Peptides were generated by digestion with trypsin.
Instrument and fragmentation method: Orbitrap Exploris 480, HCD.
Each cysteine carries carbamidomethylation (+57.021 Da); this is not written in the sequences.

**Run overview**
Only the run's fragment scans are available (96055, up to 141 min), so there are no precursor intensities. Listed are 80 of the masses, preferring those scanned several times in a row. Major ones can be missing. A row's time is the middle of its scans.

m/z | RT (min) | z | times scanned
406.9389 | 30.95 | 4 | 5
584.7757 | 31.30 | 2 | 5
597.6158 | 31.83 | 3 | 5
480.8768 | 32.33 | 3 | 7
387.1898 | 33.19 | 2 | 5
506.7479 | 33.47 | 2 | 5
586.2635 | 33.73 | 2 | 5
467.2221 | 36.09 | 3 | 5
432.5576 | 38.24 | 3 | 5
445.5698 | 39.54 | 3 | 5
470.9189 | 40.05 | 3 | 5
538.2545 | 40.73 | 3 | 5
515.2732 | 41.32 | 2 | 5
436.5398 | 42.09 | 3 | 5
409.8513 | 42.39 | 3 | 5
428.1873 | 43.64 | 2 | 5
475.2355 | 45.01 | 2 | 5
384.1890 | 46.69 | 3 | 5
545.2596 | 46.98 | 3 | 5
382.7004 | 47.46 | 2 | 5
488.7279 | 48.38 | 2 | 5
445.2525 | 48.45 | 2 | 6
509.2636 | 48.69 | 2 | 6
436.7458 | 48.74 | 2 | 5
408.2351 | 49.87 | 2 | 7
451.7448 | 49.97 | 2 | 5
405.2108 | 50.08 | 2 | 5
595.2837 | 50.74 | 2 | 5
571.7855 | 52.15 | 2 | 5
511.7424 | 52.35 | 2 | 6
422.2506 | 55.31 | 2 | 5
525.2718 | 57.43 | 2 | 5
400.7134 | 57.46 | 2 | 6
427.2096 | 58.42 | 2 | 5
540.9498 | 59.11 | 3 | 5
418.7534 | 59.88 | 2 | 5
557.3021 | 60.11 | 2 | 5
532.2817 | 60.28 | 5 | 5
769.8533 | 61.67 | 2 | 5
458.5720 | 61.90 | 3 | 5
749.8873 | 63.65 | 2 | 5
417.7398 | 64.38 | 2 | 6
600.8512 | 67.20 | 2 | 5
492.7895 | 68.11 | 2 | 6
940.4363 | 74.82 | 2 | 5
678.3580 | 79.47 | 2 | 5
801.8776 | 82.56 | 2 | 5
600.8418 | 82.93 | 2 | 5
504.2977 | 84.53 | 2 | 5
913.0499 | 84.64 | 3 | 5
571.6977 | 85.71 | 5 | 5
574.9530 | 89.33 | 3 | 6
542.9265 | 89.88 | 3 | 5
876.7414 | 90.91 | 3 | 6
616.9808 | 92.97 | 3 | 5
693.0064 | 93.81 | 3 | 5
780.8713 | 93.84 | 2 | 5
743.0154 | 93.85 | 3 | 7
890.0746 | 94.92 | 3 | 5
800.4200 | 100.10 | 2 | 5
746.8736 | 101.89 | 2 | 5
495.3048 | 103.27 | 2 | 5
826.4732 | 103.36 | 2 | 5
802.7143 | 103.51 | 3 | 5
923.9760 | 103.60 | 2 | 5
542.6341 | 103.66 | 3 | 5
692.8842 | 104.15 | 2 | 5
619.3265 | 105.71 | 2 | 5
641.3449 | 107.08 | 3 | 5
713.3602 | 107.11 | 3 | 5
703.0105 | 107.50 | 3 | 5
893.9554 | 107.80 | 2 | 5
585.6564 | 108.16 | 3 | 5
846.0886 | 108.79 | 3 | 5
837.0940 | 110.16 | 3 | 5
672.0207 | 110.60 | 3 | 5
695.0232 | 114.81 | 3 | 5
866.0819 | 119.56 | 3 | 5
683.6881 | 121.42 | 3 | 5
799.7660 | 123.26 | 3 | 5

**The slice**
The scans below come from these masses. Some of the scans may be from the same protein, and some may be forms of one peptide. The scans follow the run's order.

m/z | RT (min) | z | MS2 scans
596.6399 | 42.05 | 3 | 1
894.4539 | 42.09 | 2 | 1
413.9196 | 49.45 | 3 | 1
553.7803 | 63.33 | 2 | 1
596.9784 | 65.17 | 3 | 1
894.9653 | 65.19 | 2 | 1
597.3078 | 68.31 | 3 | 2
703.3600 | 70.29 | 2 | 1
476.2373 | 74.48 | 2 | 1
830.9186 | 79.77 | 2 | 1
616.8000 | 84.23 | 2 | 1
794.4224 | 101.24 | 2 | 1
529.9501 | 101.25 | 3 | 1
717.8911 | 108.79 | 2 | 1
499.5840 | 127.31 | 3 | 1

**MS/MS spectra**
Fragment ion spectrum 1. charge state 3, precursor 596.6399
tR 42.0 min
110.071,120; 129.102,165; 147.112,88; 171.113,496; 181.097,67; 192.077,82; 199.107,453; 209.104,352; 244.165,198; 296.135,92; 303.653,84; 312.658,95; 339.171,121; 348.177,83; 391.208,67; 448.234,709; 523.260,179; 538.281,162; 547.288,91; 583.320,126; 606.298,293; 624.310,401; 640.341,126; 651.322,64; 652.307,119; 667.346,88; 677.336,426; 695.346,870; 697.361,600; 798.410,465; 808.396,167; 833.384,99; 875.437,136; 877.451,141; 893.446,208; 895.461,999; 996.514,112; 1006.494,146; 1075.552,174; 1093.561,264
Assignment: AHSLNTAPTPTGGPNQPK
Assignment confidence: 99%
Source protein: Aldolase (RL1161, Q1MK52, Rhizobium johnstonii)
Peaks accounted for: imm. H = 110.071, y1-18 = 129.102, y1 = 147.112, int(PT-28) = 171.113, int(PT-18) = 181.097, int(PT) = 199.107, b2 = 209.104, y2 = 244.165, b3 = 296.135, b6-18(2+) = 303.653, b6(2+) = 312.658, b7-18(2+) = 339.171, b7(2+) = 348.177, b4-18 = 391.208, y9(2+) = 448.234, b5 = 523.260, y11-18(2+) = 538.281, y11(2+) = 547.288, y5 = 583.320, b6-18 = 606.298, b6 = 624.310, y6 = 640.341, a7 = 667.346, b7-18 = 677.336, b7 = 695.346, y7 = 697.361, y8 = 798.410, b9-18 = 875.437, y9-18 = 877.451, b9 = 893.446, y9 = 895.461, y10 = 996.514, y11-18 = 1075.552, y11 = 1093.561

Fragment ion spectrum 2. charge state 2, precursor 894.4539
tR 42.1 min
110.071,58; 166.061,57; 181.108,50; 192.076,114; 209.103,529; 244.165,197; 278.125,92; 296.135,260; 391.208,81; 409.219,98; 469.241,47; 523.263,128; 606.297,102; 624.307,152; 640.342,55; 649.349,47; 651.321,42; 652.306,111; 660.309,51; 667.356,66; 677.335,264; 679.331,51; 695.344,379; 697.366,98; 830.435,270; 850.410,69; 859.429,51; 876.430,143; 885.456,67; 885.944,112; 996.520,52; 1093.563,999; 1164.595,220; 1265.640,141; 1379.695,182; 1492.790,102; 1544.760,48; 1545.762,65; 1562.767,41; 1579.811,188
The same neutral mass as scan 1, in a different charge state and at about the same time. Recurring here: that scan's b5, b6, b7, y2, y6, y7, y10 and y11.
Assignment: AHSLNTAPTPTGGPNQPK
Assignment confidence: 99%
Source protein: Aldolase (RL1161, Q1MK52, Rhizobium johnstonii)
Peaks accounted for: imm. H = 110.071, a2 = 181.108, b2 = 209.103, y2 = 244.165, b3-18 = 278.125, b3 = 296.135, b4-18 = 391.208, b4 = 409.219, y4-17 = 469.241, b5 = 523.263, b6-18 = 606.297, b6 = 624.307, y6 = 640.342, a7 = 667.356, b7-18 = 677.335, b7 = 695.344, y7 = 697.366, y17-17(2+) = 850.410, b9-17 = 876.430, prec-18(2+) = 885.456, prec-17(2+) = 885.944, y10 = 996.520, y11 = 1093.563, y12 = 1164.595, y13 = 1265.640, y14 = 1379.695, y15 = 1492.790, b16 = 1544.760, b16+i = 1545.762, y16-17 = 1562.767, y16 = 1579.811

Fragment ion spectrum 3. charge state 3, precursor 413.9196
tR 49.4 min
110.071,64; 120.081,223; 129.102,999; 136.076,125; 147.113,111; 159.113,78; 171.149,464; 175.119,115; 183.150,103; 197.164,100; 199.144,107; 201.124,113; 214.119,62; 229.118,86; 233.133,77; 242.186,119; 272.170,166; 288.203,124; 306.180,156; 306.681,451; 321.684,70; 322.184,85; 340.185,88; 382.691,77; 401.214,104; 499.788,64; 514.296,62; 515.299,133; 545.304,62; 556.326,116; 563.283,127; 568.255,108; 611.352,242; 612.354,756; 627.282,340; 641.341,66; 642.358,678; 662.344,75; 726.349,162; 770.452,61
Assignment: KLDLKPQELR
Assignment confidence: 99%
Source protein: PIN domain-containing protein (pRL100009, Q1M8B7, Rhizobium johnstonii)
Peaks accounted for: y1 = 175.119, b2 = 242.186, y2 = 288.203, y5(2+) = 321.684, b3-17 = 340.185, y8(2+) = 499.788, y4 = 545.304, y9(2+) = 556.326, y5 = 642.358, y6 = 770.452
Further peaks fit a co-eluting peptide: GGVPIEPR, 2+, precursor 412.73. Ions: b3 = 214.119, y2 = 272.170, y3 = 401.214, y4 = 514.296, y5 = 611.352

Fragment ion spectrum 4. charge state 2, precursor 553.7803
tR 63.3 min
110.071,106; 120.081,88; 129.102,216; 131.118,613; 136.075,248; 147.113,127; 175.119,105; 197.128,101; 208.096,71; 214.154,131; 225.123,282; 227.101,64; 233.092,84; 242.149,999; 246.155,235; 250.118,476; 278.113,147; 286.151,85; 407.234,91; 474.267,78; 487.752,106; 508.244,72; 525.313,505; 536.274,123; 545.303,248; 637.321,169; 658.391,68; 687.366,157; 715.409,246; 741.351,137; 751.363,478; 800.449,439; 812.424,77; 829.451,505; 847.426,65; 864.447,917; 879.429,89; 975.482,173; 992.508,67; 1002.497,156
Assignment: NYNGLALDAR
Assignment confidence: 99%
Source protein: Aldolase (RL1161, Q1MK52, Rhizobium johnstonii)
Peaks accounted for: imm. Y = 136.075, y1 = 175.119, y2 = 246.155, a2 = 250.118, b2 = 278.113, y4 = 474.267, y9-18(2+) = 487.752, y5 = 545.303, y6 = 658.391, y7 = 715.409, y8-17 = 812.424, y8 = 829.451, y9-17 = 975.482, y9 = 992.508
Further peaks fit a co-eluting peptide: LQINTEM[Oxidation]LK, 2+, precursor 553.30. Ions: y1 = 147.113, b2 = 242.149, y3 = 407.234, y4 = 536.274, y5 = 637.321, y6 = 751.363, y7 = 864.447

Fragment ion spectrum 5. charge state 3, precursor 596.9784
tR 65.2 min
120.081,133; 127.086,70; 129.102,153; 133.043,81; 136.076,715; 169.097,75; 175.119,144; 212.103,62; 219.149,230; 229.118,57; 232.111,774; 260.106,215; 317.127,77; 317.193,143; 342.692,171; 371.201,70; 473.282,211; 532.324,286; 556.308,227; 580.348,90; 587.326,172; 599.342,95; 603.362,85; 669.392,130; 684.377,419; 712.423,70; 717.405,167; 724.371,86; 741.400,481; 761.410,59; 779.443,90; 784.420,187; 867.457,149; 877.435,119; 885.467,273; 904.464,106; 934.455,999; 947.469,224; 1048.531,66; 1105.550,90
Assignment: KGDVGVIDTYGPNGVAAR
Assignment confidence: 99%
Source protein: NADH-quinone oxidoreductase chain L (nqo14, Q1MIK3, Rhizobium johnstonii)
Peaks accounted for: imm. Y = 136.076, b2-17 = 169.097, y1 = 175.119, int(PN) = 212.103, int(ID) = 229.118, y3 = 317.193, y7(2+) = 342.692, y8(2+) = 371.201, y5 = 473.282, b6 = 556.308, y6 = 587.326, b7 = 669.392, y7 = 684.377, y8-17 = 724.371, y8 = 741.400, b8 = 784.420, b9-18 = 867.457, b9 = 885.467, y9 = 904.464, b10 = 1048.531, b11 = 1105.550
Further peaks fit a co-eluting peptide: CVGCNAPLFR, 2+, precursor 597.28. Ions: b2 = 260.106, b3 = 317.127, y4 = 532.324, y5 = 603.362, y6 = 717.405, y7 = 877.435, y8 = 934.455

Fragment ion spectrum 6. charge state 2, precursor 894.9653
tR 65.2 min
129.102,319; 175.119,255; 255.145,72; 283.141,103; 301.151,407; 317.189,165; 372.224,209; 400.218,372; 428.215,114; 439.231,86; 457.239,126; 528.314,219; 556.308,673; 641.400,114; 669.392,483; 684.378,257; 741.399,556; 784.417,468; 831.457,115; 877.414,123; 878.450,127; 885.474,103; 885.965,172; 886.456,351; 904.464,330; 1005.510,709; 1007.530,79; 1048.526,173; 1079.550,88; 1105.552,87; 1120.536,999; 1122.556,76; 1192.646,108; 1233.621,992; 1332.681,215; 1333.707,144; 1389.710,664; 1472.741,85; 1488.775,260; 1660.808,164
Same neutral mass as scan 5, in a different charge state and at about the same time. Recurring here: scan 5's b9, b10, b11, y1, y3, y7, y8 and y9.
Assignment: KGDVGVIDTYGPNGVAAR
Assignment confidence: 99%
Source protein: NADH-quinone oxidoreductase chain L (nqo14, Q1MIK3, Rhizobium johnstonii)
Peaks accounted for: y1 = 175.119, b3-18 = 283.141, b3 = 301.151, y3 = 317.189, a4 = 372.224, b4 = 400.218, b5-18 = 439.231, b5 = 457.239, a6 = 528.314, b6 = 556.308, a7 = 641.400, b7 = 669.392, y7 = 684.378, y8 = 741.399, b8 = 784.417, b9 = 885.474, prec-18(2+) = 885.965, prec-17(2+) = 886.456, y9 = 904.464, y10 = 1005.510, b10 = 1048.526, b11 = 1105.552, y11 = 1120.536, y12 = 1233.621, y13 = 1332.681, y14 = 1389.710, b15 = 1472.741, y15 = 1488.775

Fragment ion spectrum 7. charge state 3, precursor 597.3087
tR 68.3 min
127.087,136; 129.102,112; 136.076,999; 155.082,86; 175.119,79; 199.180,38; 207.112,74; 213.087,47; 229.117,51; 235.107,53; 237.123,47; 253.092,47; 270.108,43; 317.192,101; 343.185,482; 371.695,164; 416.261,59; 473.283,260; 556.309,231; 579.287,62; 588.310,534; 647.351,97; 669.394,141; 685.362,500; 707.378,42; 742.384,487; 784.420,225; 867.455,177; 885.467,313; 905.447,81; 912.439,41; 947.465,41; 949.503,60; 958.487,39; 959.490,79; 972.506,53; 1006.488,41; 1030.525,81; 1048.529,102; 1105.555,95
Against scan 6, the neutral mass is about 0.99 Da heavier. Recurring here: scan 6's b6, b7, b8, b9, b10, b11, y1 and y3. Shifted by that mass: that scan's y7 to 685.362, y8 to 742.384, y9 to 905.447, y10 to 1006.488.
Assignment: KGDVGVIDTYGPN[Deamidated]GVAAR
Assignment confidence: 99%
Source protein: NADH-quinone oxidoreductase chain L (nqo14, Q1MIK3, Rhizobium johnstonii)
Peaks accounted for: int(GP-28) = 127.087, imm. Y = 136.076, int(GP) = 155.082, y1 = 175.119, int(PN[Deamidated]) = 213.087, int(ID) = 229.117, int(GPN[Deamidated]) = 270.108, y3 = 317.192, y7(2+) = 343.185, y8(2+) = 371.695, y4 = 416.261, y5 = 473.283, b6 = 556.309, y6 = 588.310, b7 = 669.394, y7 = 685.362, y8 = 742.384, b8 = 784.420, b9-18 = 867.455, b9 = 885.467, y9 = 905.447, y10 = 1006.488, b10-18 = 1030.525, b10 = 1048.529, b11 = 1105.555

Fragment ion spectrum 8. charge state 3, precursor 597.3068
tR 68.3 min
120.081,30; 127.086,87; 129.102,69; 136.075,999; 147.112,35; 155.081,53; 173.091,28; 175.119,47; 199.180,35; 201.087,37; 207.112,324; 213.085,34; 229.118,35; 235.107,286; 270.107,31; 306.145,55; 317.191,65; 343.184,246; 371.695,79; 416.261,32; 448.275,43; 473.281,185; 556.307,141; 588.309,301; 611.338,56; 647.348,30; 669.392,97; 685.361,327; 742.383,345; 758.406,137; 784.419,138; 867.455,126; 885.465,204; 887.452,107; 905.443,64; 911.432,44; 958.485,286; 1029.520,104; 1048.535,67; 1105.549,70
Same precursor as scan 7 and at about the same time. The peaks in common include scan 7's y4, y5, y6, y7, y7(2+), y8, y8(2+) and y9.
Assignment: KGDVGVIDTYGPN[Deamidated]GVAAR
Assignment confidence: 99%
Source protein: NADH-quinone oxidoreductase chain L (nqo14, Q1MIK3, Rhizobium johnstonii)
Peaks accounted for: int(GP-28) = 127.086, imm. Y = 136.075, int(GP) = 155.081, y1 = 175.119, int(PN[Deamidated]) = 213.085, int(ID) = 229.118, int(GPN[Deamidated]) = 270.107, y3 = 317.191, y7(2+) = 343.184, y8(2+) = 371.695, y4 = 416.261, y5 = 473.281, b6 = 556.307, y6 = 588.309, b7 = 669.392, y7 = 685.361, y8 = 742.383, b8 = 784.419, b9-18 = 867.455, b9 = 885.465, y9 = 905.443, b10 = 1048.535, b11 = 1105.549

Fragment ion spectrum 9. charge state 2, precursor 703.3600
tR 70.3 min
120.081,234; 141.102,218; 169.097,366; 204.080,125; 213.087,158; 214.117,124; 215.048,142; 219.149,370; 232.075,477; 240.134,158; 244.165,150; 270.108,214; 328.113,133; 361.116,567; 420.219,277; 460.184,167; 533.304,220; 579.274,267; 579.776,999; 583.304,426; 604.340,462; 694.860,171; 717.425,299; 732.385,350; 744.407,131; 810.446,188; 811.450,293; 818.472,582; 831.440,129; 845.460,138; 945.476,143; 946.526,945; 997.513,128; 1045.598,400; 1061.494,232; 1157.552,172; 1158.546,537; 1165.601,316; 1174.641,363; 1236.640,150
Assignment: ACEVQTLALSTGR
Assignment confidence: 99%
Source protein: Aldolase (RL1161, Q1MK52, Rhizobium johnstonii)
Peaks accounted for: a2 = 204.080, b2 = 232.075, b3 = 361.116, y4 = 420.219, b4 = 460.184, y5 = 533.304, y6 = 604.340, y7 = 717.425, y8 = 818.472, y9 = 946.526, y10 = 1045.598, b11-17 = 1157.552, y11 = 1174.641

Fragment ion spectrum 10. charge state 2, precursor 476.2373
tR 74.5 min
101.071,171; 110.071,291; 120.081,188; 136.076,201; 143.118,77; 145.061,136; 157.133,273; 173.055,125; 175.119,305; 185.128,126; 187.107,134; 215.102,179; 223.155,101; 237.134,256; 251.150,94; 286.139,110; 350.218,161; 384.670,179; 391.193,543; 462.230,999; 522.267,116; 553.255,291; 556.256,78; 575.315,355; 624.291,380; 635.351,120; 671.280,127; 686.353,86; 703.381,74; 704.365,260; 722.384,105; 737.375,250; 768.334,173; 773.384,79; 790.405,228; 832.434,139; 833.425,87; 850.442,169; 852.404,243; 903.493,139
Assignment: VDLAACFR
Assignment confidence: 99%
Source protein: Aldolase (RL1161, Q1MK52, Rhizobium johnstonii)
Peaks accounted for: imm. F = 120.081, y1 = 175.119, a2 = 187.107, b2 = 215.102, y4 = 553.255, y5 = 624.291, y6 = 737.375, y7 = 852.404
Further peaks fit a co-eluting peptide: DGLVHISQLASER, 3+, precursor 475.59. Ions: b2 = 173.055, b3 = 286.139, y3 = 391.193, y4 = 462.230, b5 = 522.267, y5 = 575.315, b6 = 635.351, b7 = 722.384, y7 = 790.405, b8 = 850.442, y8 = 903.493

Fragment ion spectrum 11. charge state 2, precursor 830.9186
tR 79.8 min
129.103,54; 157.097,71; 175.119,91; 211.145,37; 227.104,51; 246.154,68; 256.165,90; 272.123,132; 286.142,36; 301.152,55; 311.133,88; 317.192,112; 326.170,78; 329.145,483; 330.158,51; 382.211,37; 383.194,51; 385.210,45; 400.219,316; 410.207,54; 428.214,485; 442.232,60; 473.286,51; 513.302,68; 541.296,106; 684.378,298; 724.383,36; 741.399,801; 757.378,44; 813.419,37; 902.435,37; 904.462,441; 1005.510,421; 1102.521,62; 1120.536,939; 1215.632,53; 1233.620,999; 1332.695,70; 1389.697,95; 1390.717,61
Compared with scan 5, the neutral mass is about 128.09 Da lighter. The peaks in common include scan 5's y1, y3, y5, y7, y8 and y9. Shifted by that mass: scan 5's b6 to 428.214 (b5 here), b7 to 541.296 (b6 here), b9 to 757.378 (b8 here).
Assignment: GDVGVIDTYGPNGVAAR
Assignment confidence: 99%
Source protein: NADH-quinone oxidoreductase chain L (nqo14, Q1MIK3, Rhizobium johnstonii)
Peaks accounted for: int(VG-28) = 129.103, int(VG) = 157.097, y1 = 175.119, y2 = 246.154, int(VGV) = 256.165, b3 = 272.123, a4 = 301.152, b4-18 = 311.133, y3 = 317.192, b4 = 329.145, int(GVID) = 385.210, a5 = 400.219, b5-18 = 410.207, b5 = 428.214, y5 = 473.286, a6 = 513.302, b6 = 541.296, y7 = 684.378, y8 = 741.399, b8 = 757.378, y9 = 904.462, y10 = 1005.510, y11-18 = 1102.521, y11 = 1120.536, y12 = 1233.620, y13 = 1332.695

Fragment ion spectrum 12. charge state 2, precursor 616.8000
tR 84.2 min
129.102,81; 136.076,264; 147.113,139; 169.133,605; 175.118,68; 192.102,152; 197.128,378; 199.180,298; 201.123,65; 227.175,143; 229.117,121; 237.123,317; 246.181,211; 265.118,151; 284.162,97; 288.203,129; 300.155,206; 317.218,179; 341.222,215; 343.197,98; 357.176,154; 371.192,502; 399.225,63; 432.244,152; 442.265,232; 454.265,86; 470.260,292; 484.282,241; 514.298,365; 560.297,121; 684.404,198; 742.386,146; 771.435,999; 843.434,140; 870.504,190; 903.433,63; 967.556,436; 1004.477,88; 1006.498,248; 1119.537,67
Assignment: LDTDDIWQAR
Assignment confidence: 90%
Source protein: Aldolase (RL1161, Q1MK52, Rhizobium johnstonii)
Peaks accounted for: y1 = 175.118, a2 = 201.123, b2 = 229.117, y4 = 560.297, y7 = 903.433, y8 = 1004.477
Further peaks fit a co-eluting peptide: YTPVSGIPELR, 2+, precursor 616.34. Ions: b2 = 265.118, y2 = 288.203, y4 = 514.298, y6 = 684.404, y7 = 771.435, y8 = 870.504, y9 = 967.556

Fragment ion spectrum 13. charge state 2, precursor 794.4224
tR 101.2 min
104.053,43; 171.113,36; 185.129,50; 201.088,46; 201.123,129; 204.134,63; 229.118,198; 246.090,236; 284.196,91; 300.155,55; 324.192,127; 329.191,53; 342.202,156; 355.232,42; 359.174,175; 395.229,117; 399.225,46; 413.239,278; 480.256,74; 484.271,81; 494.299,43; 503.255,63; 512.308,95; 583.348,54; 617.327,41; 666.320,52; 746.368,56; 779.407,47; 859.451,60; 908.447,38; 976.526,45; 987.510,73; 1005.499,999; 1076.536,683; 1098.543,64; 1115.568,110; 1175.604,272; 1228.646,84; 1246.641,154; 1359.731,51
Assignment: EVLAVAPEIADAAYR
Assignment confidence: 99%
Source protein: Aldolase (RL1161, Q1MK52, Rhizobium johnstonii)
Peaks accounted for: int(AV) = 171.113, int(LA) = 185.129, a2 = 201.123, b2 = 229.118, int(VLA) = 284.196, int(IAD) = 300.155, b3-18 = 324.192, b3 = 342.202, int(LAVA) = 355.232, b4-18 = 395.229, b4 = 413.239, y4 = 480.256, b5-18 = 494.299, y9(2+) = 503.255, b5 = 512.308, b6 = 583.348, y6 = 666.320, y7 = 779.407, y8 = 908.447, y9 = 1005.499, y10 = 1076.536, y11 = 1175.604, y12 = 1246.641, y13 = 1359.731

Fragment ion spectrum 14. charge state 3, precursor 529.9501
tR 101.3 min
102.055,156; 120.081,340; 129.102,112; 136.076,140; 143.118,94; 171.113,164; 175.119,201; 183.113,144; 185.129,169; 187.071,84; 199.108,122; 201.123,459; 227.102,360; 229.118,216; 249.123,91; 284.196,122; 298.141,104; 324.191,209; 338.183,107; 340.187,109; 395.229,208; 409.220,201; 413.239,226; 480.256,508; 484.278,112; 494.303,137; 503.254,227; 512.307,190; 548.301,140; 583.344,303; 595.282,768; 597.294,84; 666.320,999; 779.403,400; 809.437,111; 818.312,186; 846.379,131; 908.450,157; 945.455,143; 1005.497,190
The same neutral mass as scan 13, at another charge and at about the same time. Shared peaks include that scan's b5, b6, y4, y6, y7, y8, y9 and y9(2+).
Assignment: EVLAVAPEIADAAYR
Assignment confidence: 99%
Source protein: Aldolase (RL1161, Q1MK52, Rhizobium johnstonii)
Peaks accounted for: a1 = 102.055, imm. Y = 136.076, int(AV-28) = 143.118, int(AV) = 171.113, y1 = 175.119, int(LA) = 185.129, int(AD) = 187.071, int(PE-28) = 199.108, a2 = 201.123, int(PE) = 227.102, b2 = 229.118, int(VLA) = 284.196, y5(2+) = 298.141, b3-18 = 324.191, y2 = 338.183, int(PEI) = 340.187, b4-18 = 395.229, y3 = 409.220, b4 = 413.239, y4 = 480.256, y9(2+) = 503.254, b5 = 512.307, b6 = 583.344, y5 = 595.282, y6 = 666.320, y7 = 779.403, b8 = 809.437, y8 = 908.450, y9 = 1005.497

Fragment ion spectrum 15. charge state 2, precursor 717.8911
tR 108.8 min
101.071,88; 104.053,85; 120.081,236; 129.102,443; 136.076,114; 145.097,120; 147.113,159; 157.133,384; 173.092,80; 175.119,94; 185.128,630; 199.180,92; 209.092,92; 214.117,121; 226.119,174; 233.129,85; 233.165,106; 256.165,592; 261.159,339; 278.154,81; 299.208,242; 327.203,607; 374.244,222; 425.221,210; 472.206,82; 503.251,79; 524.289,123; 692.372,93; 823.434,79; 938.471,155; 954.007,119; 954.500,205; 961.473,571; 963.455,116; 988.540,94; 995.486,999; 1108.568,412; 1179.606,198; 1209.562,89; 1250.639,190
Assignment: IAAAIGDADIVFMK
Assignment confidence: 90%
Source protein: Aldolase (RL1161, Q1MK52, Rhizobium johnstonii)
Peaks accounted for: imm. M = 104.053, imm. F = 120.081, y1-18 = 129.102, y1 = 147.113, a2 = 157.133, b2 = 185.128, int(AAA) = 214.117, b3 = 256.165, y2 = 278.154, a4 = 299.208, b4 = 327.203, y3 = 425.221, y4 = 524.289, y7 = 823.434, y8 = 938.471, y9 = 995.486, y10 = 1108.568, y11 = 1179.606, y12 = 1250.639

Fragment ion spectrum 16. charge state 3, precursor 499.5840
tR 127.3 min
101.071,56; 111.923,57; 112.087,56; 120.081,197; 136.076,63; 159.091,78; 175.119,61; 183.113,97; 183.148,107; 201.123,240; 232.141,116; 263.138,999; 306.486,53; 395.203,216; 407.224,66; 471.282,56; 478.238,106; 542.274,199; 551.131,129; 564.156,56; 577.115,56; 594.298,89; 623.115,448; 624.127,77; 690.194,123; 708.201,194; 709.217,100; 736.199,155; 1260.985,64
Assignment: unidentified

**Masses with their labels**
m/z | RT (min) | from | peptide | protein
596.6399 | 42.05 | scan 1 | AHSLNTAPTPTGGPNQPK | Aldolase (Q1MK52)
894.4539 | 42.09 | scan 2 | AHSLNTAPTPTGGPNQPK | Aldolase (Q1MK52)
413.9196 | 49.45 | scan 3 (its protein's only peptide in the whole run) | KLDLKPQELR | PIN domain-containing protein (Q1M8B7) (rests on one peptide)
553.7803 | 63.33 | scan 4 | NYNGLALDAR | Aldolase (Q1MK52)
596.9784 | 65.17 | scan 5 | KGDVGVIDTYGPNGVAAR | nqo14
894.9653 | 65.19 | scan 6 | KGDVGVIDTYGPNGVAAR | nqo14
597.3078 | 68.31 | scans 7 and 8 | KGDVGVIDTYGPN[Deamidated]GVAAR | nqo14
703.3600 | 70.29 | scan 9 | ACEVQTLALSTGR | Aldolase (Q1MK52)
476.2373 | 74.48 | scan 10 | VDLAACFR | Aldolase (Q1MK52)
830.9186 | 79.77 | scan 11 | GDVGVIDTYGPNGVAAR | nqo14
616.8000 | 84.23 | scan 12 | LDTDDIWQAR | Aldolase (Q1MK52)
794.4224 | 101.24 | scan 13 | EVLAVAPEIADAAYR | Aldolase (Q1MK52)
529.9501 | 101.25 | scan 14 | EVLAVAPEIADAAYR | Aldolase (Q1MK52)
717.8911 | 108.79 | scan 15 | IAAAIGDADIVFMK | Aldolase (Q1MK52)
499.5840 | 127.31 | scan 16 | unlabelled | -

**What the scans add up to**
- Scans 1, 2, 4, 9, 10, 12, 13, 14 and 15: 7 peptides of Aldolase (RL1161, Q1MK52, Rhizobium johnstonii). These scans cover residues 2-37, 155-164, 169-182 and 206-233 of its 263 residues.
- Scans 5, 6, 7, 8 and 11: 2 peptides of NADH-quinone oxidoreductase chain L (nqo14, Q1MIK3, Rhizobium johnstonii). These scans cover residues 609-626 of its 666 residues.